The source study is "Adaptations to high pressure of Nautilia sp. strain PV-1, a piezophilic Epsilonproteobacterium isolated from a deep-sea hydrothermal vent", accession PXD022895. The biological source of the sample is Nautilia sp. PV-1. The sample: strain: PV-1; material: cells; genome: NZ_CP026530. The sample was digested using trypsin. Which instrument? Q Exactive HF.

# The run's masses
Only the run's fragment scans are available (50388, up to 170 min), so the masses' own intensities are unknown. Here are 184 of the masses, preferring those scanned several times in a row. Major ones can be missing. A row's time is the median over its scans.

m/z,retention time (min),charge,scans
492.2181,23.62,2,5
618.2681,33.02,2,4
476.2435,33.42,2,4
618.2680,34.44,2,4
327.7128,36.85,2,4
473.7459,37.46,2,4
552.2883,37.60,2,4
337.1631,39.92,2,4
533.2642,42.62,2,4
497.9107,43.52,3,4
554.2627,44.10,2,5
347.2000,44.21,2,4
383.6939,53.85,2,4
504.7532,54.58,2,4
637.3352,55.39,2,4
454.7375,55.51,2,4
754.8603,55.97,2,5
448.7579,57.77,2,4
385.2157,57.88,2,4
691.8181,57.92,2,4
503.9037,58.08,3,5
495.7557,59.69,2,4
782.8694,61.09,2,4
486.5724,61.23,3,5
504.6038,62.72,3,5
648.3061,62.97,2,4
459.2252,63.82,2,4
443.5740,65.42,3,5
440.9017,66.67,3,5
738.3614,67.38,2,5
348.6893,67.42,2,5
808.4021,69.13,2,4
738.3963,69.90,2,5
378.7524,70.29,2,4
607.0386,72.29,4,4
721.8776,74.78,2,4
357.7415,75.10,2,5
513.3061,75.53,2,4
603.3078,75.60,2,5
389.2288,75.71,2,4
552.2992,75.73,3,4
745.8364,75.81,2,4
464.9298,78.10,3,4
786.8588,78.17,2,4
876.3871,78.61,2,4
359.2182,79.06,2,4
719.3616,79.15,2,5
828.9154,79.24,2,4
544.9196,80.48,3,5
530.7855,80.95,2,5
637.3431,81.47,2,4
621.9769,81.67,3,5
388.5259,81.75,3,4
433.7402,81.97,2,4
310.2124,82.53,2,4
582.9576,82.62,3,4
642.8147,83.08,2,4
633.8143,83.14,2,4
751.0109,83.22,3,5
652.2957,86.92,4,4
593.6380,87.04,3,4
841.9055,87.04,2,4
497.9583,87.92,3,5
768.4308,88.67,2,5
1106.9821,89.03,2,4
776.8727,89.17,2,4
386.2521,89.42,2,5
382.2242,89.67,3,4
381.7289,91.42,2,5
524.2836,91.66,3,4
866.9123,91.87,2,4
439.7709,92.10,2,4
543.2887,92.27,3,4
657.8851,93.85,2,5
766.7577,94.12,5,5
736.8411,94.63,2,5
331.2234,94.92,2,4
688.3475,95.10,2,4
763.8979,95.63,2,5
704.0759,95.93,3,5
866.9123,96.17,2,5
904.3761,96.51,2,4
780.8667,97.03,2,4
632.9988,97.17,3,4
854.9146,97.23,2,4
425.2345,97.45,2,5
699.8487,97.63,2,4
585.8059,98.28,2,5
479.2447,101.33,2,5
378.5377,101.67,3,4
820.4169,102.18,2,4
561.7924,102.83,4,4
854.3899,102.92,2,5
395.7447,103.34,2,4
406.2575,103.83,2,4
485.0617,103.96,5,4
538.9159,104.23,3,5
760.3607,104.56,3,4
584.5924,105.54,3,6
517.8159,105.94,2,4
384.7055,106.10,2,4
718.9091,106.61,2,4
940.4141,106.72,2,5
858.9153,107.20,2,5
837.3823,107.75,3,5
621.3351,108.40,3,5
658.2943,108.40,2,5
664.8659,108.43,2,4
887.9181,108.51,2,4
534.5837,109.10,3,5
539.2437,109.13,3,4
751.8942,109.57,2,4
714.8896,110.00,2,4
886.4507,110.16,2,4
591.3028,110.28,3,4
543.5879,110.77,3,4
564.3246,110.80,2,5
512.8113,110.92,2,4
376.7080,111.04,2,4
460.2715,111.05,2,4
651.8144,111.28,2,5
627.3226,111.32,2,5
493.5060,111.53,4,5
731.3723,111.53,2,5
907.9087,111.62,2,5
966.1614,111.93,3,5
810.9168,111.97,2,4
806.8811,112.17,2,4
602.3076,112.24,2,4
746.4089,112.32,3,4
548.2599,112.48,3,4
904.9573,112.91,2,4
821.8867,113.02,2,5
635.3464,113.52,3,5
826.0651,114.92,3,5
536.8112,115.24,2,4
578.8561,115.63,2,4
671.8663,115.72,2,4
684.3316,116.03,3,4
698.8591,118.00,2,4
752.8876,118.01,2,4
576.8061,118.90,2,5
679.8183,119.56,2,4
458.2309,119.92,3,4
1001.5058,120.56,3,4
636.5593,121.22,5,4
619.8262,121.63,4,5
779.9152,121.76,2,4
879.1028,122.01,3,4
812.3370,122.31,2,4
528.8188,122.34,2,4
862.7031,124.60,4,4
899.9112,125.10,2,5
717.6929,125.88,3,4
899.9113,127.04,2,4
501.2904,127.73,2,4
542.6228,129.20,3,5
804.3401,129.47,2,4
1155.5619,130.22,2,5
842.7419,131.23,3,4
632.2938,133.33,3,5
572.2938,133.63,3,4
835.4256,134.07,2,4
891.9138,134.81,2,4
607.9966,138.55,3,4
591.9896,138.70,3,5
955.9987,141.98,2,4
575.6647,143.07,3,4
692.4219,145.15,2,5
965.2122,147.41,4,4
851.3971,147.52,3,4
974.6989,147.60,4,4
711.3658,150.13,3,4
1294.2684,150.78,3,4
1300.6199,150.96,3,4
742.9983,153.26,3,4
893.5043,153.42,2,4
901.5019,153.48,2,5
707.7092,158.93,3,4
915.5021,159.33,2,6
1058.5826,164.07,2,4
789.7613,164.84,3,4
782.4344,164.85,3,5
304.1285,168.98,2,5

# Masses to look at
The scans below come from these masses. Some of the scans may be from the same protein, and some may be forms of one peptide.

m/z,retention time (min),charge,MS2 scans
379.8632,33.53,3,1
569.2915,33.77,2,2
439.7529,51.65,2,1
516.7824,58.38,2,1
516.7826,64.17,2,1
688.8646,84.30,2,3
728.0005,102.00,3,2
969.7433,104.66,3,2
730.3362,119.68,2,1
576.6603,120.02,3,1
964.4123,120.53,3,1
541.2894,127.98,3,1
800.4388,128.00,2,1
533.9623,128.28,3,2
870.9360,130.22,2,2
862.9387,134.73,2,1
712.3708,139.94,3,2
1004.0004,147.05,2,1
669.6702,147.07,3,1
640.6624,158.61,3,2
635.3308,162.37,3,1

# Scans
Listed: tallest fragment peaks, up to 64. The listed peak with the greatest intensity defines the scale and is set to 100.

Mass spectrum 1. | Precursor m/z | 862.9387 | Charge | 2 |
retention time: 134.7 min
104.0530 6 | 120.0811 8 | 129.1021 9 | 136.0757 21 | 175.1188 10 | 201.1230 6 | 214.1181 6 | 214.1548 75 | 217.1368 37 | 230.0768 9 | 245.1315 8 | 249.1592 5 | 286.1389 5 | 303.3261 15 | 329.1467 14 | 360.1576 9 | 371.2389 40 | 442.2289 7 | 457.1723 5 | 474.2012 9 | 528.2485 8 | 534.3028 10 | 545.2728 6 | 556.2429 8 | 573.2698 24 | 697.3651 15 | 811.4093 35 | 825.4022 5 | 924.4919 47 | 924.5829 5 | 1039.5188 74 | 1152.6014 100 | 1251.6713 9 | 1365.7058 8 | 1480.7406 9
Fragment matches:
m/z 104.0530: Imm-M
m/z 136.0757: Imm-Y
m/z 175.1188: y1+
m/z 214.1181: NV internal
m/z 217.1368: a2+
m/z 230.0768: DN internal
m/z 245.1315: b2+
m/z 329.1467: DNV internal
m/z 360.1576: b3+
m/z 371.2389: y3+
m/z 442.2289: LDNV internal
m/z 457.1723: b4-NH3+
m/z 474.2012: b4+
m/z 534.3028: y4+
m/z 545.2728: a5+
m/z 556.2429: b5-NH3+
m/z 573.2698: b5+
m/z 697.3651: y5+
m/z 811.4093: y6+
m/z 924.4919: y7+
m/z 1039.5188: y8+
m/z 1152.6014: y9+
m/z 1251.6713: y10+
m/z 1365.7058: y11+
m/z 1480.7406: y12+
Putative IDs: {"MLDNVIDLNYYPVR": "99%"}
Protein: Ribonucleoside-diphosphate reductase (NAMH_0403, B9L868, Nautilia profundicola)

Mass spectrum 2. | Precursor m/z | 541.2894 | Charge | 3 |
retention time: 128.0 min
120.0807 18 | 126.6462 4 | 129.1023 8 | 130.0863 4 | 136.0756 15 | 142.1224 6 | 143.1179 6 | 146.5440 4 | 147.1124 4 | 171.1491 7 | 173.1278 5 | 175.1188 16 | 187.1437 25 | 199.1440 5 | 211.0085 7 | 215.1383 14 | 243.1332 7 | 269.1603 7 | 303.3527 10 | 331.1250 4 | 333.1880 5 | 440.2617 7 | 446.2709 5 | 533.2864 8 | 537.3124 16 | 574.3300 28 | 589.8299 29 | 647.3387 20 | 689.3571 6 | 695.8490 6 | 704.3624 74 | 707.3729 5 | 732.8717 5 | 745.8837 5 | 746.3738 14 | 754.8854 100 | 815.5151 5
Fragment matches:
m/z 175.1188: y1+
m/z 187.1437: a2+
m/z 215.1383: b2+
m/z 331.1250: TND internal
m/z 333.1880: y3+
m/z 446.2709: y4+
m/z 533.2864: y10++
m/z 574.3300: y5+
m/z 589.8299: y11++
m/z 647.3387: y12++
m/z 695.8490: y13-NH3++
m/z 704.3624: y13++
m/z 745.8837: y14-H2O++
m/z 746.3738: y14-NH3++
m/z 754.8854: y14++
Putative IDs: {"ITNDIAIAVDQLGTR, carrying a sodium ion in place of a proton (+21.982 Da) at an undetermined site": "90%"}
Protein: Ribonucleoside-diphosphate reductase (NAMH_0403, B9L868, Nautilia profundicola)

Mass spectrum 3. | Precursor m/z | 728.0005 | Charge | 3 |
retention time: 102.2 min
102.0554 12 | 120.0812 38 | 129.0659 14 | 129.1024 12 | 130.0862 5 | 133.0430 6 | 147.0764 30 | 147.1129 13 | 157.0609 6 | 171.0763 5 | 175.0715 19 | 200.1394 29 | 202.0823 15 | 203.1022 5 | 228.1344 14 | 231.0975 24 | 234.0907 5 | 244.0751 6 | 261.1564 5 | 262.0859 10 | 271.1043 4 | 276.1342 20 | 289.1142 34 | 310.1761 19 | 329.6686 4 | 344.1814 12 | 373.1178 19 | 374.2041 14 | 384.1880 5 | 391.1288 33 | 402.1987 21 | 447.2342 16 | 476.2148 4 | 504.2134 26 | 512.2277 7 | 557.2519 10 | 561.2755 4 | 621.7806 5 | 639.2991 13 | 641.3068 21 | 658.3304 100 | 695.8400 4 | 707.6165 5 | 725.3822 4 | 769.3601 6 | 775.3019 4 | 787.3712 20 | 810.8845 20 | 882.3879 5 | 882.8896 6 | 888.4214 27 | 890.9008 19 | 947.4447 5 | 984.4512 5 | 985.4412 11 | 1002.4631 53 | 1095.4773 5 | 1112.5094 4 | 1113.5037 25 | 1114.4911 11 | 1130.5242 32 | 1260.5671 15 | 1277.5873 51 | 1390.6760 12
Fragment matches:
m/z 102.0554: Imm-E
m/z 120.0812: Imm-F
m/z 129.1024: y1-H2O+
m/z 130.0862: y1-NH3+
m/z 133.0430: Imm-C(cam)
m/z 147.0764: a2+
m/z 147.1129: y1+
m/z 157.0609: b2-H2O+
m/z 175.0715: b2+
m/z 200.1394: NL-CO internal
m/z 202.0823: SN internal
m/z 203.1022: TE-CO internal
m/z 228.1344: NL internal
m/z 231.0975: TE internal
m/z 234.0907: C(+57.02)T-CO internal
m/z 244.0751: C(+57.02)T-H2O internal
m/z 262.0859: C(+57.02)T internal
m/z 271.1043: b3-H2O+
m/z 276.1342: FQ internal
m/z 289.1142: b3+
m/z 310.1761: y2+
m/z 329.6686: y5++
m/z 344.1814: TEI internal
m/z 373.1178: C(+57.02)TE-H2O internal
m/z 374.2041: a4+
m/z 384.1880: b4-H2O+
m/z 391.1288: C(+57.02)TE internal
m/z 402.1987: b4+
m/z 447.2342: y3+
m/z 504.2134: LC(+57.02)TE internal
m/z 512.2277: PNHY internal
m/z 557.2519: y9-NH3++
m/z 561.2755: y4+
m/z 639.2991: y10++
m/z 641.3068: y5-NH3+
m/z 658.3304: y5+
m/z 695.8400: y11++
m/z 769.3601: y6-H2O+
m/z 787.3712: y6+
m/z 810.8845: y13++
m/z 882.3879: y14-NH3++
m/z 882.8896: y14-NH3++ isotope
m/z 888.4214: y7+
m/z 890.9008: y14++
m/z 947.4447: y15++
m/z 984.4512: y8-H2O+
m/z 985.4412: y8-NH3+
m/z 1002.4631: y8+
m/z 1112.5094: y9-H2O+
m/z 1113.5037: y9-NH3+
m/z 1130.5242: y9+
m/z 1260.5671: y10-NH3+
m/z 1277.5873: y10+
m/z 1390.6760: y11+
Putative IDs: {"SSNLC(+57.02)TEIFQNTEPNHYK": "99%"}
Protein: Ribonucleoside-diphosphate reductase (NAMH_0403, B9L868, Nautilia profundicola)

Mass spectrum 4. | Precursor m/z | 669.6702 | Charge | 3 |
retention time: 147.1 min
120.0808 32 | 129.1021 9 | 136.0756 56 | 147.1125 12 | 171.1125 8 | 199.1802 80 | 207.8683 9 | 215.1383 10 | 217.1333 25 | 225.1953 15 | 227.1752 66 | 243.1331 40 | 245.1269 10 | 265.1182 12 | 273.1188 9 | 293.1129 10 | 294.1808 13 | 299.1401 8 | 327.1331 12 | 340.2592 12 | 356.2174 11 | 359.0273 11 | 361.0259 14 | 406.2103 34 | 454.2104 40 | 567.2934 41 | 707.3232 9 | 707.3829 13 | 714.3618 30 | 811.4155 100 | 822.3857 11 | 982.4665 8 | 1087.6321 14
Fragment matches:
m/z 120.0808: Imm-F
m/z 129.1021: y1-H2O+
m/z 136.0756: Imm-Y
m/z 147.1125: y1+
m/z 199.1802: a2+
m/z 215.1383: LE-CO internal
m/z 217.1333: PF-CO internal
m/z 227.1752: b2+
m/z 243.1331: LE internal
m/z 245.1269: PF internal
m/z 265.1182: EY-CO internal
m/z 273.1188: TGN internal
m/z 293.1129: EY internal
m/z 294.1808: y2+
m/z 299.1401: YY-CO internal
m/z 327.1331: YY internal
m/z 340.2592: b3+
m/z 356.2174: LLE internal
m/z 406.2103: y6++
m/z 454.2104: y3+
m/z 567.2934: y4+
m/z 714.3618: y5+
m/z 811.4155: y6+
Putative IDs: {"ILLEYYETGNPFLC(+57.02)FK": "99%"}
Protein: Ribonucleoside-diphosphate reductase (NAMH_0403, B9L868, Nautilia profundicola)

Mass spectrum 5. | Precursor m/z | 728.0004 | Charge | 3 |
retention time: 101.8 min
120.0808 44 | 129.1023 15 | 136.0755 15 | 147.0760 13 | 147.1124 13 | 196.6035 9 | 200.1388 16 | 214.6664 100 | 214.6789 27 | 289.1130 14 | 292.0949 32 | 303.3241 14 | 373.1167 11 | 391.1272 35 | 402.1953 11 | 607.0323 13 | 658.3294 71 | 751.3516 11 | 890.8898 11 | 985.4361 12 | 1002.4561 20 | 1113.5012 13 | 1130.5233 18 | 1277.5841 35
Same precursor as scan 3 and at about the same time. Shared peaks include scan 3's b3+, b4+, y1+, y5+, y8+, y9+, y10+ and y14++.
Fragment matches:
m/z 120.0808: Imm-F
m/z 129.1023: y1-H2O+
m/z 136.0755: Imm-Y
m/z 147.0760: a2+
m/z 147.1124: y1+
m/z 289.1130: b3+
m/z 373.1167: C(+57.02)TE-H2O internal
m/z 391.1272: C(+57.02)TE internal
m/z 402.1953: b4+
m/z 658.3294: y5+
m/z 751.3516: y12-H2O++
m/z 890.8898: y14++
m/z 985.4361: y8-NH3+
m/z 1002.4561: y8+
m/z 1113.5012: y9-NH3+
m/z 1130.5233: y9+
m/z 1277.5841: y10+
Putative IDs: {"SSNLC(+57.02)TEIFQNTEPNHYK": "90%"}
Protein: Ribonucleoside-diphosphate reductase (NAMH_0403, B9L868, Nautilia profundicola)

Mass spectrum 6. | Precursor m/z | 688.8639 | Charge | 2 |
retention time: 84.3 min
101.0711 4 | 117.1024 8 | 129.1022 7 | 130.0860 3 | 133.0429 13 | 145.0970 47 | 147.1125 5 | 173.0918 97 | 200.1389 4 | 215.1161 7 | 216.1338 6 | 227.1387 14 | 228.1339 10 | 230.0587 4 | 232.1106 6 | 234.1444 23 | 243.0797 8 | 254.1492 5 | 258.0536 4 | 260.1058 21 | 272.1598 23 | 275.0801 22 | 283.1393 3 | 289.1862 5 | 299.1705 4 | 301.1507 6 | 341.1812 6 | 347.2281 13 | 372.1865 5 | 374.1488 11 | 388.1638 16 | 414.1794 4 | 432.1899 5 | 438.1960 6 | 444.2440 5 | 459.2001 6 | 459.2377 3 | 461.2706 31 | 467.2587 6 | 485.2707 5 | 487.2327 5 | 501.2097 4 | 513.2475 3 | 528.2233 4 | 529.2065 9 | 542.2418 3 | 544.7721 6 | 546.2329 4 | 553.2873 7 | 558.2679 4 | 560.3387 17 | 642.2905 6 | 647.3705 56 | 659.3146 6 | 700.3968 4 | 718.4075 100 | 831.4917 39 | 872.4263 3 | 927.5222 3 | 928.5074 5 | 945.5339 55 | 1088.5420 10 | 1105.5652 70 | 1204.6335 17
Fragment matches:
m/z 129.1022: y1-H2O+
m/z 130.0860: y1-NH3+
m/z 133.0429: Imm-C(cam)
m/z 145.0970: a2+
m/z 147.1125: y1+
m/z 173.0918: b2+
m/z 200.1389: NL-CO internal
m/z 216.1338: y2-H2O+
m/z 228.1339: NL internal
m/z 232.1106: VC(+57.02)-CO internal
m/z 234.1444: y2+
m/z 254.1492: b3-H2O+
m/z 260.1058: VC(+57.02) internal
m/z 272.1598: b3+
m/z 275.0801: C(+57.02)N internal
m/z 283.1393: SVN-H2O internal
m/z 299.1705: NLA internal
m/z 301.1507: SVN internal
m/z 347.2281: y3+
m/z 372.1865: ASVN internal
m/z 374.1488: VC(+57.02)N internal
m/z 388.1638: C(+57.02)NL internal
m/z 414.1794: b4-H2O+
m/z 432.1899: b4+
m/z 444.2440: y4-NH3+
m/z 459.2001: C(+57.02)NLA internal
m/z 461.2706: y4+
m/z 487.2327: VC(+57.02)NL internal
m/z 528.2233: b5-H2O+
m/z 529.2065: b5-NH3+
m/z 544.7721: y10-NH3++
m/z 546.2329: b5+
m/z 553.2873: y10++
m/z 560.3387: y5+
m/z 642.2905: b6-NH3+
m/z 647.3705: y6+
m/z 659.3146: b6+
m/z 700.3968: y7-H2O+
m/z 718.4075: y7+
m/z 831.4917: y8+
m/z 927.5222: y9-H2O+
m/z 928.5074: y9-NH3+
m/z 945.5339: y9+
m/z 1088.5420: y10-NH3+
m/z 1105.5652: y10+
m/z 1204.6335: y11+
Putative IDs: {"TAVC(+57.02)NLASVNLSK": "99%"}
Protein: Ribonucleoside-diphosphate reductase (NAMH_0403, B9L868, Nautilia profundicola)

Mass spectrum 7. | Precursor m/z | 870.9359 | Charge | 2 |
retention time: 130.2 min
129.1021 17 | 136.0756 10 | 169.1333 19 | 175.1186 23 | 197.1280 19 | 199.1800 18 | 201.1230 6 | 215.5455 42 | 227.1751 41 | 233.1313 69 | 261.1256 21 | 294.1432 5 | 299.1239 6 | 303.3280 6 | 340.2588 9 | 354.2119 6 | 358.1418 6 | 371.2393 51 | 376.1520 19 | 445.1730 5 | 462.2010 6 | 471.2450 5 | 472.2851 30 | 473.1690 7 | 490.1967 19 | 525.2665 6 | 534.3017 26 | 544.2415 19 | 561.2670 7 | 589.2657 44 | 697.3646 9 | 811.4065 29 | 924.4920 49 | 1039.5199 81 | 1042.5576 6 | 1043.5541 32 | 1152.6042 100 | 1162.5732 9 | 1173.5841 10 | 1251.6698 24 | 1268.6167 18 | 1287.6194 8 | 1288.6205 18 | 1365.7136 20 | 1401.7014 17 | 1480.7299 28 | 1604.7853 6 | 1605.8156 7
Relative to scan 1, this peptide measures about 15.99 Da heavier. Recurring here: that scan's y5+, y6+, y7+, y8+, y9+, y10+, y11+ and y12+. Moved by the same mass: that scan's b2+ to 261.1256, b3+ to 376.1520, b4+ to 490.1967, b5+ to 589.2657.
Fragment matches:
m/z 136.0756: Imm-Y
m/z 175.1186: y1+
m/z 197.1280: b2-CH4SO+
m/z 233.1313: a2+
m/z 261.1256: b2+
m/z 354.2119: y3-NH3+
m/z 358.1418: b3-H2O+
m/z 371.2393: y3+
m/z 376.1520: b3+
m/z 462.2010: a4+
m/z 473.1690: b4-NH3+
m/z 490.1967: b4+
m/z 525.2665: b5-CH4SO+
m/z 534.3017: y4+
m/z 561.2670: a5+
m/z 589.2657: b5+
m/z 697.3646: y5+
m/z 811.4065: y6+
m/z 924.4920: y7+
m/z 1039.5199: y8+
m/z 1152.6042: y9+
m/z 1251.6698: y10+
m/z 1365.7136: y11+
m/z 1480.7299: y12+
Putative IDs: {"M(+15.99)LDNVIDLNYYPVR": "99%"}
Protein: Ribonucleoside-diphosphate reductase (NAMH_0403, B9L868, Nautilia profundicola)

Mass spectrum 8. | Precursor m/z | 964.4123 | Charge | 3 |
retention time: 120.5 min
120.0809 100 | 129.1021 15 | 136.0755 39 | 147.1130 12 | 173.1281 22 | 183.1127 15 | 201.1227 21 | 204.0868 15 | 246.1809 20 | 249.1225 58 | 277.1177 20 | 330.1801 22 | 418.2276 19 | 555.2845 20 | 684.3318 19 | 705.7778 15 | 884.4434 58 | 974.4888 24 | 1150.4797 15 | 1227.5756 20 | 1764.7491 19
Fragment matches:
m/z 120.0809: Imm-F
m/z 129.1021: y1-H2O+
m/z 136.0755: Imm-Y
m/z 147.1130: y1+
m/z 173.1281: a2+
m/z 183.1127: b2-H2O+
m/z 201.1227: b2+
m/z 246.1809: y2+
m/z 249.1225: TF internal
m/z 277.1177: FE internal
m/z 330.1801: b3-H2O+
m/z 418.2276: y4+
m/z 555.2845: y5+
m/z 684.3318: y6+
m/z 884.4434: y8+
m/z 1150.4797: y20++
m/z 1227.5756: y11+
Putative IDs: {"VTFEDGSFNMYDEEEDVTVEHGDVK": "90%"}
Protein: Ribonucleoside-diphosphate reductase (NAMH_0403, B9L868, Nautilia profundicola)

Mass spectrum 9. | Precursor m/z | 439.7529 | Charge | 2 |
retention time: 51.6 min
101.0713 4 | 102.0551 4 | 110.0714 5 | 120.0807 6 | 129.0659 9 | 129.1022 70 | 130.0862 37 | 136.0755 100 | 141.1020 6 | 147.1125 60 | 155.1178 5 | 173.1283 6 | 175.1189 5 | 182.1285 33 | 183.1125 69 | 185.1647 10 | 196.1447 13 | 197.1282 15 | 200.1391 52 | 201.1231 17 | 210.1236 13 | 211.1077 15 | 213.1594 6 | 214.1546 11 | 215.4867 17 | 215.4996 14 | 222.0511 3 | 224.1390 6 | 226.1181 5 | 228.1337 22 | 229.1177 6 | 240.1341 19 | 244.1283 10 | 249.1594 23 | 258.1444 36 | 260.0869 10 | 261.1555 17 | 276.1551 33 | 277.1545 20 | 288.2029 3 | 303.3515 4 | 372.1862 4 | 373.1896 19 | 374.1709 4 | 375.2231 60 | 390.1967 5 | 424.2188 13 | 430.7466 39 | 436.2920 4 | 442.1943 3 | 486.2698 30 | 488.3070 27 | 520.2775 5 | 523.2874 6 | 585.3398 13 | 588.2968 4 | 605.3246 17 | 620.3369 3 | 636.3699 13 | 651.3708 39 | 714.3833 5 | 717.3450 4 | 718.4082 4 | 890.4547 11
Fragment matches:
m/z 101.0713: a1+
m/z 102.0551: Imm-E
m/z 129.1022: y1-H2O+
m/z 130.0862: y1-NH3+
m/z 136.0755: Imm-Y
m/z 147.1125: y1+
m/z 185.1647: IV-CO internal
m/z 200.1391: a2+
m/z 201.1231: VE-CO internal
m/z 210.1236: b2-H2O+
m/z 211.1077: b2-NH3+
m/z 213.1594: IV internal
m/z 228.1337: b2+
m/z 229.1177: VE internal
m/z 249.1594: YI-CO internal
m/z 258.1444: y2-H2O+
m/z 276.1551: y2+
m/z 277.1545: YI internal
m/z 373.1896: b3-H2O+
m/z 374.1709: b3-NH3+
m/z 375.2231: y3+
m/z 430.7466: precursor-H2O++
m/z 486.2698: b4-H2O+
m/z 488.3070: y4+
m/z 585.3398: b5-H2O+
m/z 651.3708: y5+
m/z 714.3833: b6-H2O+
Putative IDs: {"QVYIVEK": "90%"}
Protein: Ribonucleoside-diphosphate reductase (NAMH_0403, B9L868, Nautilia profundicola)

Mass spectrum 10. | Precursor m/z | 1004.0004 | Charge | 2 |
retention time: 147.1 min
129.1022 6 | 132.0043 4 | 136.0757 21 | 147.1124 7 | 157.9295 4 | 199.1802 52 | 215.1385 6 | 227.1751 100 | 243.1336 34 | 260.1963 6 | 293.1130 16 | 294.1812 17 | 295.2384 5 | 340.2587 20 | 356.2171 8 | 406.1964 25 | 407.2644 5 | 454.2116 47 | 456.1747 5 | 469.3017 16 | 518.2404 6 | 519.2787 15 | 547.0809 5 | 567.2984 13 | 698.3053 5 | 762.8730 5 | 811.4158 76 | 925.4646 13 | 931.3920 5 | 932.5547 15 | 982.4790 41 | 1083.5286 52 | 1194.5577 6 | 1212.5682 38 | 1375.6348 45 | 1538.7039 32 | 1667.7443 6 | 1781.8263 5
The same neutral mass as scan 4, in a different charge state and at about the same time. Recurring here: that scan's b2+, b3+, y1+, y2+, y3+, y4+ and y6+.
Fragment matches:
m/z 129.1022: y1-H2O+
m/z 136.0757: Imm-Y
m/z 147.1124: y1+
m/z 199.1802: a2+
m/z 215.1385: LE-CO internal
m/z 227.1751: b2+
m/z 243.1336: LE internal
m/z 293.1130: EY internal
m/z 294.1812: y2+
m/z 340.2587: b3+
m/z 356.2171: LLE internal
m/z 406.1964: LEY internal
m/z 454.2116: y3+
m/z 456.1747: EYY internal
m/z 469.3017: b4+
m/z 518.2404: PFLC(+57.02) internal
m/z 519.2787: LLEY internal
m/z 567.2984: y4+
m/z 811.4158: y6+
m/z 925.4646: y7+
m/z 982.4790: y8+
m/z 1083.5286: y9+
m/z 1194.5577: y10-H2O+
m/z 1212.5682: y10+
m/z 1375.6348: y11+
m/z 1538.7039: y12+
m/z 1667.7443: y13+
Putative IDs: {"ILLEYYETGNPFLC(+57.02)FK": "99%"}
Protein: Ribonucleoside-diphosphate reductase (NAMH_0403, B9L868, Nautilia profundicola)

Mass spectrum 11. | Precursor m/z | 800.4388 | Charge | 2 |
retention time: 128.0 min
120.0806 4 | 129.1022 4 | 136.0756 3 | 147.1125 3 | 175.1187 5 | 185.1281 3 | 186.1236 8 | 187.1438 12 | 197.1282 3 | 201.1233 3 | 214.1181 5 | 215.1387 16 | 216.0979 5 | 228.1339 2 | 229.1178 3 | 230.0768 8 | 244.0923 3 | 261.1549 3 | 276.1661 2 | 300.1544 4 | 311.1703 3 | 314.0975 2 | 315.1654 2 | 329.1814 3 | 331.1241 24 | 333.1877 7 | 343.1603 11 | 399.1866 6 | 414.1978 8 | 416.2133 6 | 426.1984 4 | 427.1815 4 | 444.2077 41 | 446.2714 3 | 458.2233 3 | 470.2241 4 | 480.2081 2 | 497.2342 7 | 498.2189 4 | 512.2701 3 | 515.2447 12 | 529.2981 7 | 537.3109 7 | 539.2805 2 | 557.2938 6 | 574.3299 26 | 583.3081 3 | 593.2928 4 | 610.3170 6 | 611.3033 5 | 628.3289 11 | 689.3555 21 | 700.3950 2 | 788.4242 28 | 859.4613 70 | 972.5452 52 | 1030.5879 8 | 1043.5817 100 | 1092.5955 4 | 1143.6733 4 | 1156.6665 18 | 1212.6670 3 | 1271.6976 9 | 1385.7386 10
Compared with scan 2, this peptide measures about 21.98 Da lighter. Shared peaks include that scan's b2+, y1+, y3+, y4+ and y5+.
Fragment matches:
m/z 175.1187: y1+
m/z 185.1281: IA internal
m/z 187.1438: a2+
m/z 197.1282: b2-H2O+
m/z 201.1233: DI-CO internal
m/z 215.1387: b2+
m/z 216.0979: TN internal
m/z 229.1178: DI internal
m/z 230.0768: ND internal
m/z 244.0923: DQ internal
m/z 276.1661: y2+
m/z 300.1544: DIA internal
m/z 311.1703: b3-H2O+
m/z 329.1814: b3+
m/z 331.1241: TND internal
m/z 333.1877: y3+
m/z 343.1603: NDI internal
m/z 414.1978: NDIA internal
m/z 416.2133: a4+
m/z 426.1984: b4-H2O+
m/z 427.1815: b4-NH3+
m/z 444.2077: b4+
m/z 446.2714: y4+
m/z 529.2981: a5+
m/z 539.2805: b5-H2O+
m/z 557.2938: b5+
m/z 574.3299: y5+
m/z 610.3170: b6-H2O+
m/z 611.3033: b6-NH3+
m/z 628.3289: b6+
m/z 689.3555: y6+
m/z 788.4242: y7+
m/z 859.4613: y8+
m/z 972.5452: y9+
m/z 1043.5817: y10+
m/z 1156.6665: y11+
m/z 1271.6976: y12+
m/z 1385.7386: y13+
Putative IDs: {"ITNDIAIAVDQLGTR": "99%"}
Protein: Ribonucleoside-diphosphate reductase (NAMH_0403, B9L868, Nautilia profundicola)

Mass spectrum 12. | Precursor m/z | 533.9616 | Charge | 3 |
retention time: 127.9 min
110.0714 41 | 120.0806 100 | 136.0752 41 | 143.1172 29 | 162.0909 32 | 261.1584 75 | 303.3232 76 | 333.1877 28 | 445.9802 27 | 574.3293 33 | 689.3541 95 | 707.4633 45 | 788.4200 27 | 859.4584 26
The same neutral mass as scan 11, in a different charge state and at about the same time. Recurring here: that scan's y3+, y5+, y6+, y7+ and y8+.
Fragment matches:
m/z 333.1877: y3+
m/z 574.3293: y5+
m/z 689.3541: y6+
m/z 788.4200: y7+
m/z 859.4584: y8+
Putative IDs: {"ITNDIAIAVDQLGTR": "90%"}
Protein: Ribonucleoside-diphosphate reductase (NAMH_0403, B9L868, Nautilia profundicola)

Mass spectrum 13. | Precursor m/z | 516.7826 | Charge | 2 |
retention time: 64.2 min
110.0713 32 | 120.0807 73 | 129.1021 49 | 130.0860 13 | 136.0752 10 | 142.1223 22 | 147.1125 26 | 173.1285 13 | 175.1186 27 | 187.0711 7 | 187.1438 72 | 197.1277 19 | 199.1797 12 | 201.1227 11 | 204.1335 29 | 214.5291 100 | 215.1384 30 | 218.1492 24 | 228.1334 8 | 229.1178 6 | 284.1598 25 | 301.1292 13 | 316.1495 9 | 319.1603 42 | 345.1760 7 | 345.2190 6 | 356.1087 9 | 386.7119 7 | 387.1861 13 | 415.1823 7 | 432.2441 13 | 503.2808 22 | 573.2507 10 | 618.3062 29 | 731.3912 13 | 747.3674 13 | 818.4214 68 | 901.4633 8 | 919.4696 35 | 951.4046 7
Fragment matches:
m/z 129.1021: y1-H2O+
m/z 130.0860: y1-NH3+
m/z 147.1125: y1+
m/z 173.1285: SI-CO internal
m/z 187.0711: DA internal
m/z 187.1438: a2+
m/z 197.1277: b2-H2O+
m/z 201.1227: SI internal
m/z 204.1335: y2+
m/z 215.1384: b2+
m/z 229.1178: ID internal
m/z 284.1598: b3-H2O+
m/z 316.1495: SID internal
m/z 319.1603: y3+
m/z 387.1861: SIDA internal
m/z 415.1823: DAIN(+0.98) internal
m/z 432.2441: y4+
m/z 503.2808: y5+
m/z 618.3062: y6+
m/z 731.3912: y7+
m/z 818.4214: y8+
m/z 901.4633: y9-H2O+
m/z 919.4696: y9+
Putative IDs: {"ITSIDAIN(+0.98)GK": "99%"}
Protein: Ribonucleoside-diphosphate reductase (NAMH_0403, B9L868, Nautilia profundicola)

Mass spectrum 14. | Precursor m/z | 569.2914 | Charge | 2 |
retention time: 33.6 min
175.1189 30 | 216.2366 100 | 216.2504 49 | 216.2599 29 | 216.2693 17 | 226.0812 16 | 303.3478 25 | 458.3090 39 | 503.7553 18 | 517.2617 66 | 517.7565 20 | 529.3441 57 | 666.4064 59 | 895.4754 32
Fragment matches:
m/z 175.1189: y1+
m/z 226.0812: b2-NH3+
m/z 458.3090: y4+
m/z 503.7553: y9-NH3++
m/z 529.3441: y5+
m/z 666.4064: y6+
m/z 895.4754: y8+
Putative IDs: {"NQNDHAGIIR": "99%"}
Protein: Ribonucleoside-diphosphate reductase (NAMH_0403, B9L868, Nautilia profundicola)

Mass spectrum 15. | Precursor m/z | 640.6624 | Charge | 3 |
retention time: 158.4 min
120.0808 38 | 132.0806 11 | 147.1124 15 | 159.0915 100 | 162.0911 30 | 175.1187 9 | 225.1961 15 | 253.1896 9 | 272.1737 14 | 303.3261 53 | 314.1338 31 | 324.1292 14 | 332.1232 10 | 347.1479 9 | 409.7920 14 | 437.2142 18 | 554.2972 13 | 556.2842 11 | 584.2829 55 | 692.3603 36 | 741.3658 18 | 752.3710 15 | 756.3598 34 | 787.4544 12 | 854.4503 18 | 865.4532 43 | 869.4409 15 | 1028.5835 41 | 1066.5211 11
Fragment matches:
m/z 120.0808: Imm-F
m/z 147.1124: y1+
m/z 159.0915: Imm-W
m/z 324.1292: b3+
m/z 437.2142: b4+
m/z 554.2972: y4+
m/z 556.2842: a5+
m/z 584.2829: b5+
m/z 692.3603: y6-CH4SO+
m/z 752.3710: b7+
m/z 756.3598: y6+
m/z 865.4532: b8+
m/z 869.4409: y7+
Putative IDs: {"AHDLFPALWISDLFM(+15.99)K": "99%"}
Protein: Ribonucleoside-diphosphate reductase (NAMH_0403, B9L868, Nautilia profundicola)

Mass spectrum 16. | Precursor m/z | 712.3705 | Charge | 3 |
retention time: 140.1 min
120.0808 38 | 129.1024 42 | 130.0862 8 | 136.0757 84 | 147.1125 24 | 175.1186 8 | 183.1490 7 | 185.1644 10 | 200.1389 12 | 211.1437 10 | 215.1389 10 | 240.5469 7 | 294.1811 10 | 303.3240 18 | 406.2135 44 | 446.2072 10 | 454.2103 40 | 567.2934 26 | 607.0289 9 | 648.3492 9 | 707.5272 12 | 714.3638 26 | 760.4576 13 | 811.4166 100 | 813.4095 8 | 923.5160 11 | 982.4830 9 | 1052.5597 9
Compared with scan 4, this peptide measures about 128.10 Da heavier. Recurring here: scan 4's y1+, y2+, y3+, y4+, y5+, y6+ and y6++.
Fragment matches:
m/z 120.0808: Imm-F
m/z 129.1024: y1-H2O+
m/z 130.0862: y1-NH3+
m/z 136.0757: Imm-Y
m/z 147.1125: y1+
m/z 294.1811: y2+
m/z 406.2135: y6++
m/z 454.2103: y3+
m/z 567.2934: y4+
m/z 714.3638: y5+
m/z 760.4576: b6+
m/z 811.4166: y6+
m/z 923.5160: b7+
m/z 982.4830: y8+
m/z 1052.5597: b8+
Putative IDs: {"KILLEYYETGNPFLC(+57.02)FK": "99%"}
Protein: Ribonucleoside-diphosphate reductase (NAMH_0403, B9L868, Nautilia profundicola)

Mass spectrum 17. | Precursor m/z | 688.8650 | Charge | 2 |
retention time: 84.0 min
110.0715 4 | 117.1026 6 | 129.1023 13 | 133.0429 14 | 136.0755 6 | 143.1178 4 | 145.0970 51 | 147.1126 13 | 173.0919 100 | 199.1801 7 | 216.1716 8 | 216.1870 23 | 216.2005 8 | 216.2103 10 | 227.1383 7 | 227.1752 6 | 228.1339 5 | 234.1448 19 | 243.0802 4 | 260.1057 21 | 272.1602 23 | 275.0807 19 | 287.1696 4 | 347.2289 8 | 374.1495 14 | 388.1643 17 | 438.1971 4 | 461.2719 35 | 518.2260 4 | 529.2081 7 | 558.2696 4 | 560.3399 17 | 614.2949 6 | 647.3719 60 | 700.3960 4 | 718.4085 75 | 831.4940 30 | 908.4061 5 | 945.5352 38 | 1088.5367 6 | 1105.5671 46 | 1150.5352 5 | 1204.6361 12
Same precursor as scan 6 and at about the same time. Recurring here: that scan's y4+, y5+, y6+, y7+, y8+, y9+, y10+ and y11+.
Fragment matches:
m/z 129.1023: y1-H2O+
m/z 133.0429: Imm-C(cam)
m/z 145.0970: a2+
m/z 147.1126: y1+
m/z 173.0919: b2+
m/z 228.1339: NL internal
m/z 234.1448: y2+
m/z 260.1057: VC(+57.02) internal
m/z 272.1602: b3+
m/z 275.0807: C(+57.02)N internal
m/z 347.2289: y3+
m/z 374.1495: VC(+57.02)N internal
m/z 388.1643: C(+57.02)NL internal
m/z 461.2719: y4+
m/z 529.2081: b5-NH3+
m/z 560.3399: y5+
m/z 647.3719: y6+
m/z 700.3960: y7-H2O+
m/z 718.4085: y7+
m/z 831.4940: y8+
m/z 945.5352: y9+
m/z 1088.5367: y10-NH3+
m/z 1105.5671: y10+
m/z 1204.6361: y11+
Putative IDs: {"TAVC(+57.02)NLASVNLSK": "99%"}
Protein: Ribonucleoside-diphosphate reductase (NAMH_0403, B9L868, Nautilia profundicola)

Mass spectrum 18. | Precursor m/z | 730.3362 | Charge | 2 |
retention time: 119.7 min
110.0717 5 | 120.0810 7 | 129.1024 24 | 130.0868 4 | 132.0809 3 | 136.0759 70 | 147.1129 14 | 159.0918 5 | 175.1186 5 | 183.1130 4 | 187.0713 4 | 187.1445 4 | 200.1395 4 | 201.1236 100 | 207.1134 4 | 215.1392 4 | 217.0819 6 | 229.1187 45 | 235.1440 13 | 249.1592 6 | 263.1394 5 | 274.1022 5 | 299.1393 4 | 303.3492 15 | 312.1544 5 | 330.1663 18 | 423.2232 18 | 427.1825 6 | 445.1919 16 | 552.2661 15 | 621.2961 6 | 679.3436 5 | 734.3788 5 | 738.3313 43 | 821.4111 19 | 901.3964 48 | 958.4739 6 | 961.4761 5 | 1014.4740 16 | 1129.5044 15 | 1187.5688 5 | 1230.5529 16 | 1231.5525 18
Fragment matches:
m/z 120.0810: Imm-F
m/z 129.1024: y1-H2O+
m/z 130.0868: y1-NH3+
m/z 136.0759: Imm-Y
m/z 147.1129: y1+
m/z 187.0713: GE internal
m/z 187.1445: LT-CO internal
m/z 201.1236: a2+
m/z 215.1392: LT internal
m/z 217.0819: TD internal
m/z 229.1187: b2+
m/z 312.1544: b3-H2O+
m/z 330.1663: b3+
m/z 423.2232: y3+
m/z 427.1825: b4-H2O+
m/z 445.1919: b4+
m/z 552.2661: y4+
m/z 738.3313: y6+
m/z 901.3964: y7+
m/z 1014.4740: y8+
m/z 1129.5044: y9+
m/z 1230.5529: y10+
m/z 1231.5525: y10+ isotope
Putative IDs: {"DLTDLYGEEFEK isolated at M+1": "99%"}
Protein: Ribonucleoside-diphosphate reductase (NAMH_0403, B9L868, Nautilia profundicola)

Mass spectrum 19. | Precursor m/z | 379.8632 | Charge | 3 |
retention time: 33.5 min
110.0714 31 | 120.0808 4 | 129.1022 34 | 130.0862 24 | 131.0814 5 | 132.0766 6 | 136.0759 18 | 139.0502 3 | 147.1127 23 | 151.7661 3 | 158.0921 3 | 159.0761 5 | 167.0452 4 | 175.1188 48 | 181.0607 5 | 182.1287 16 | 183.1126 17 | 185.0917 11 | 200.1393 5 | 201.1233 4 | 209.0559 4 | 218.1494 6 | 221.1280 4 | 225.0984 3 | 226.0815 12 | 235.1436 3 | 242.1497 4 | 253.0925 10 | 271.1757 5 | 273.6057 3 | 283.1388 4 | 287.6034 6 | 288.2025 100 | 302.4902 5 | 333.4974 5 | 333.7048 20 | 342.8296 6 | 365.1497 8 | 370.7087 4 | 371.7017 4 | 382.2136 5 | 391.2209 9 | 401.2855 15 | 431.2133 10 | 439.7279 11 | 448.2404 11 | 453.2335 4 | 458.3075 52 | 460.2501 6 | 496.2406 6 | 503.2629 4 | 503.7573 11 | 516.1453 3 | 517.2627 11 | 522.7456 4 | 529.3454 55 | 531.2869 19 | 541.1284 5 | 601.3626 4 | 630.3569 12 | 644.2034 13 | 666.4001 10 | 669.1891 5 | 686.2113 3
The same neutral mass as scan 14, at another charge and at about the same time. The peaks in common include that scan's y1+, y4+, y5+ and y6+.
Fragment matches:
m/z 110.0714: Imm-H
m/z 158.0921: y1-NH3+
m/z 175.1188: y1+
m/z 225.0984: b2-H2O+
m/z 226.0815: b2-NH3+
m/z 242.1497: AGI internal
m/z 253.0925: DH internal
m/z 271.1757: y2-NH3+
m/z 288.2025: y2+
m/z 333.7048: y6++
m/z 382.2136: y7-H2O++
m/z 391.2209: y7++
m/z 401.2855: y3+
m/z 439.7279: y8-NH3++
m/z 448.2404: y8++
m/z 458.3075: y4+
m/z 503.2629: y9-H2O++
m/z 503.7573: y9-NH3++
m/z 529.3454: y5+
m/z 666.4001: y6+
Putative IDs: {"NQNDHAGIIR": "99%"}
Protein: Ribonucleoside-diphosphate reductase (NAMH_0403, B9L868, Nautilia profundicola)

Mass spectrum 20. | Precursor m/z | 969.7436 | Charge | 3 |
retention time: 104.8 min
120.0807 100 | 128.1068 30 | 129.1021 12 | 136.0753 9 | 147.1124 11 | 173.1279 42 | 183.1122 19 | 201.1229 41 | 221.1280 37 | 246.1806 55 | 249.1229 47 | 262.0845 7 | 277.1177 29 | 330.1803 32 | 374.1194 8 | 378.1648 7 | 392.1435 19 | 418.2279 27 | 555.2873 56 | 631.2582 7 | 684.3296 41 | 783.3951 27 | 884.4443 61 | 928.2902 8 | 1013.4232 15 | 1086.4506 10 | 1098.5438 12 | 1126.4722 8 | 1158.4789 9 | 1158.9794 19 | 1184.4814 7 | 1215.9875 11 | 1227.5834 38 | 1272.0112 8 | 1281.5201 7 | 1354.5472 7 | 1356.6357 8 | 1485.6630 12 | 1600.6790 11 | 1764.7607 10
Compared with scan 8, the neutral mass is about 15.99 Da heavier. Shared peaks include scan 8's b2+, y1+, y2+, y4+, y5+, y6+, y8+ and y11+. Moved by the same mass, divided by the ion's charge: scan 8's y20++ to 1158.4789.
Fragment matches:
m/z 120.0807: Imm-F
m/z 129.1021: y1-H2O+
m/z 136.0753: Imm-Y
m/z 147.1124: y1+
m/z 173.1279: a2+
m/z 183.1122: b2-H2O+
m/z 201.1229: b2+
m/z 221.1280: TF-CO internal
m/z 246.1806: y2+
m/z 249.1229: TF internal
m/z 262.0845: NM(+15.99) internal
m/z 277.1177: FE internal
m/z 330.1803: b3-H2O+
m/z 374.1194: DEE internal
m/z 378.1648: TFE internal
m/z 392.1435: FED internal
m/z 418.2279: y4+
m/z 555.2873: y5+
m/z 684.3296: y6+
m/z 783.3951: y7+
m/z 884.4443: y8+
m/z 1086.4506: y18++
m/z 1098.5438: y10+
m/z 1158.4789: y20++
m/z 1158.9794: y20++ isotope
m/z 1215.9875: y21++
m/z 1227.5834: y11+
m/z 1272.0112: y22-NH3++
m/z 1356.6357: y12+
m/z 1485.6630: y13+
m/z 1600.6790: y14+
Putative IDs: {"VTFEDGSFNM(+15.99)YDEEEDVTVEHGDVK": "99%"}
Protein: Ribonucleoside-diphosphate reductase (NAMH_0403, B9L868, Nautilia profundicola)

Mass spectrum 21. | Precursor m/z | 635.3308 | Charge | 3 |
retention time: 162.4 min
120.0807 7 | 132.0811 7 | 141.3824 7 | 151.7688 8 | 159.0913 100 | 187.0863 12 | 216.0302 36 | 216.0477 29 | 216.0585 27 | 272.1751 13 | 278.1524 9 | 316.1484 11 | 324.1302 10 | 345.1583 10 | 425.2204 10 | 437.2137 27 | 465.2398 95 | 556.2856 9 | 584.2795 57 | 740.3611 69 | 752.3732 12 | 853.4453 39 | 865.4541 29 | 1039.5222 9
Relative to scan 15, this peptide measures about 15.99 Da lighter. The peaks in common include that scan's b3+, b4+, b5+, b7+ and b8+. Moved by the same mass: scan 15's y6+ to 740.3611, y7+ to 853.4453.
Fragment matches:
m/z 120.0807: Imm-F
m/z 159.0913: Imm-W
m/z 278.1524: y2+
m/z 316.1484: ISD internal
m/z 324.1302: b3+
m/z 425.2204: y3+
m/z 437.2137: b4+
m/z 556.2856: a5+
m/z 584.2795: b5+
m/z 740.3611: y6+
m/z 752.3732: b7+
m/z 853.4453: y7+
m/z 865.4541: b8+
m/z 1039.5222: y8+
Putative IDs: {"AHDLFPALWISDLFMK": "99%"}
Protein: Ribonucleoside-diphosphate reductase (NAMH_0403, B9L868, Nautilia profundicola)

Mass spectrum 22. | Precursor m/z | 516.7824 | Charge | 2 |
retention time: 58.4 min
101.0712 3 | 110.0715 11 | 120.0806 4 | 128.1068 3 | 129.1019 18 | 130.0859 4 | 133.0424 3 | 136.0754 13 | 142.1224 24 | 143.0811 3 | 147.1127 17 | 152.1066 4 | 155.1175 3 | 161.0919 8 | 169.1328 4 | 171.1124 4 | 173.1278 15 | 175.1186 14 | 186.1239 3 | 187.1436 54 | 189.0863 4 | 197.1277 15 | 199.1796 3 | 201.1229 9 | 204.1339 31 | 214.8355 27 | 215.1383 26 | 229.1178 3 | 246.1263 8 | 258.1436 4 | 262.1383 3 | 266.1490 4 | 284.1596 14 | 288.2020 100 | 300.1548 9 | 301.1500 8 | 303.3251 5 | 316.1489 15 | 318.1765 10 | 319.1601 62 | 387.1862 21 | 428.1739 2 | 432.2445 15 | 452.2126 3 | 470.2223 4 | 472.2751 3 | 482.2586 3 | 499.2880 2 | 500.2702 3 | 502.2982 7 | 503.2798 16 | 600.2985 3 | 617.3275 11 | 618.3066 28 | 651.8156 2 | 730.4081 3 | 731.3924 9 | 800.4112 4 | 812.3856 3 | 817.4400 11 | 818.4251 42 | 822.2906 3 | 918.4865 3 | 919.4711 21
Same precursor as scan 13, but 6 min earlier. Recurring here: that scan's y2+, y3+, y4+, y5+, y6+, y7+, y8+ and y9+.
Fragment matches:
m/z 129.1019: y1-H2O+
m/z 130.0859: y1-NH3+
m/z 147.1127: y1+
m/z 161.0919: TS-CO internal
m/z 173.1278: SI-CO internal
m/z 186.1239: y2-H2O+
m/z 187.1436: a2+
m/z 189.0863: TS internal
m/z 197.1277: b2-H2O+
m/z 201.1229: SI internal
m/z 204.1339: y2+
m/z 215.1383: b2+
m/z 229.1178: ID internal
m/z 284.1596: b3-H2O+
m/z 300.1548: IDA internal
m/z 301.1500: y3-H2O+
m/z 316.1489: SID internal
m/z 319.1601: y3+
m/z 387.1862: SIDA internal
m/z 432.2445: y4+
m/z 503.2798: y5+
m/z 600.2985: y6-H2O+
m/z 618.3066: y6+
m/z 731.3924: y7+
m/z 800.4112: y8-H2O+
m/z 818.4251: y8+
m/z 919.4711: y9+
Putative IDs: {"ITSIDAIN(+0.98)GK": "95%"}
Protein: Ribonucleoside-diphosphate reductase (NAMH_0403, B9L868, Nautilia profundicola)

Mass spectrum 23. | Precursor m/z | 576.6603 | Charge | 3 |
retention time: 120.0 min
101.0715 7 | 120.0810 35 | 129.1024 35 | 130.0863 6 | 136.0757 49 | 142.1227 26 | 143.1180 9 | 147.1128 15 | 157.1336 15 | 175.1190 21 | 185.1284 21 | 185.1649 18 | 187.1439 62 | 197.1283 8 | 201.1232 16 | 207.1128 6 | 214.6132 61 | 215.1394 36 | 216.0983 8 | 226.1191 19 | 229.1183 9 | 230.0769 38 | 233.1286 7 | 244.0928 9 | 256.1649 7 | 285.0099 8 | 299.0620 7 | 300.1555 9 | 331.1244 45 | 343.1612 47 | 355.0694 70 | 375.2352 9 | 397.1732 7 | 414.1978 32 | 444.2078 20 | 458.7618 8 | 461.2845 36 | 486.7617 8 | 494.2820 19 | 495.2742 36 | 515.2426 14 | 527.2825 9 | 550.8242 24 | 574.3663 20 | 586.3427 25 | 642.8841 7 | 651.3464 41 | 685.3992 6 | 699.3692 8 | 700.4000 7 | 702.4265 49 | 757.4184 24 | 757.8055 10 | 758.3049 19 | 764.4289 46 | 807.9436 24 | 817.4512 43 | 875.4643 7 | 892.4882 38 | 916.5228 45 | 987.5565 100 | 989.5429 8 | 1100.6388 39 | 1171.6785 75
Relative to scan 11, the neutral mass is about 128.10 Da heavier. The peaks in common include that scan's b2+ and b4+. Shifted by that mass: scan 11's y3+ to 461.2845 (y4+ here), y4+ to 574.3663 (y5+ here), y5+ to 702.4265 (y6+ here), y6+ to 817.4512 (y7+ here), y7+ to 916.5228 (y8+ here).
Fragment matches:
m/z 101.0715: Imm-Q
m/z 129.1024: y1-H2O+
m/z 130.0863: y1-NH3+
m/z 147.1128: y1+
m/z 157.1336: IA-CO internal
m/z 185.1284: IA internal
m/z 187.1439: a2+
m/z 197.1283: b2-H2O+
m/z 201.1232: DI-CO internal
m/z 215.1394: b2+
m/z 216.0983: TN internal
m/z 229.1183: DI internal
m/z 230.0769: ND internal
m/z 244.0928: DQ internal
m/z 256.1649: AIA internal
m/z 300.1555: DIA internal
m/z 331.1244: TND internal
m/z 343.1612: NDI internal
m/z 414.1978: NDIA internal
m/z 444.2078: b4+
m/z 458.7618: y8++
m/z 461.2845: y4+
m/z 494.2820: y9++
m/z 550.8242: y10++
m/z 574.3663: y5+
m/z 586.3427: y11++
m/z 642.8841: y12++
m/z 685.3992: y6-NH3+
m/z 700.4000: y13++
m/z 702.4265: y6+
m/z 757.4184: y14++
m/z 807.9436: y15++
m/z 817.4512: y7+
m/z 916.5228: y8+
m/z 987.5565: y9+
m/z 1100.6388: y10+
m/z 1171.6785: y11+
Putative IDs: {"ITNDIAIAVDQLGTRK": "99%"}
Protein: Ribonucleoside-diphosphate reductase (NAMH_0403, B9L868, Nautilia profundicola)
Probable co-eluting peptide: YPQIFESIR (2+, m/z 576.81): y1+ 175.1190, y3+ 375.2352, y5+ 651.3464, y6+ 764.4289, y7+ 892.4882, y8+ 989.5429

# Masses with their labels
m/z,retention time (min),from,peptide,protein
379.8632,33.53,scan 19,NQNDHAGIIR,Ribonucleoside-diphosphate reductase (B9L868)
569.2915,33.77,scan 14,NQNDHAGIIR,Ribonucleoside-diphosphate reductase (B9L868)
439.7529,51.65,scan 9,QVYIVEK,Ribonucleoside-diphosphate reductase (B9L868)
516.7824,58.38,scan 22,ITSIDAIN(+0.98)GK,Ribonucleoside-diphosphate reductase (B9L868)
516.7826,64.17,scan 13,ITSIDAIN(+0.98)GK,Ribonucleoside-diphosphate reductase (B9L868)
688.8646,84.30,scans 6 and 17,TAVC(+57.02)NLASVNLSK,Ribonucleoside-diphosphate reductase (B9L868)
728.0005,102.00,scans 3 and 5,SSNLC(+57.02)TEIFQNTEPNHYK,Ribonucleoside-diphosphate reductase (B9L868)
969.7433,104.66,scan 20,VTFEDGSFNM(+15.99)YDEEEDVTVEHGDVK,Ribonucleoside-diphosphate reductase (B9L868)
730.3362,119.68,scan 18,DLTDLYGEEFEK isolated at M+1,Ribonucleoside-diphosphate reductase (B9L868)
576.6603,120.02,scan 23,ITNDIAIAVDQLGTRK,Ribonucleoside-diphosphate reductase (B9L868)
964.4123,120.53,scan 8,VTFEDGSFNMYDEEEDVTVEHGDVK,Ribonucleoside-diphosphate reductase (B9L868)
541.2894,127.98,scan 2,"ITNDIAIAVDQLGTR plus a sodium ion in place of a proton (+21.982 Da), site not determined",Ribonucleoside-diphosphate reductase (B9L868)
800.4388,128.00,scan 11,ITNDIAIAVDQLGTR,Ribonucleoside-diphosphate reductase (B9L868)
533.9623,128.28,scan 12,ITNDIAIAVDQLGTR,Ribonucleoside-diphosphate reductase (B9L868)
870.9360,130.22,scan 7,M(+15.99)LDNVIDLNYYPVR,Ribonucleoside-diphosphate reductase (B9L868)
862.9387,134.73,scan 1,MLDNVIDLNYYPVR,Ribonucleoside-diphosphate reductase (B9L868)
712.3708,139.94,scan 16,KILLEYYETGNPFLC(+57.02)FK,Ribonucleoside-diphosphate reductase (B9L868)
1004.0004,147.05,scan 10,ILLEYYETGNPFLC(+57.02)FK,Ribonucleoside-diphosphate reductase (B9L868)
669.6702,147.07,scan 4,ILLEYYETGNPFLC(+57.02)FK,Ribonucleoside-diphosphate reductase (B9L868)
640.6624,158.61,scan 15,AHDLFPALWISDLFM(+15.99)K,Ribonucleoside-diphosphate reductase (B9L868)
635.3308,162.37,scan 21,AHDLFPALWISDLFMK,Ribonucleoside-diphosphate reductase (B9L868)

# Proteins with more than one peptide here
- Scans 1, 2, 3, 4, 5, 6, 7, 8, 9, 10, 11, 12, 13, 14, 15, 16, 17, 18, 19, 20, 21, 22 and 23: 13 peptides of Ribonucleoside-diphosphate reductase (NAMH_0403, B9L868, Nautilia profundicola). These scans cover residues 297-312, 343-358, 376-387, 411-427, 434-461, 464-488, 496-512, 519-531 and 548-561 of its 812 residues.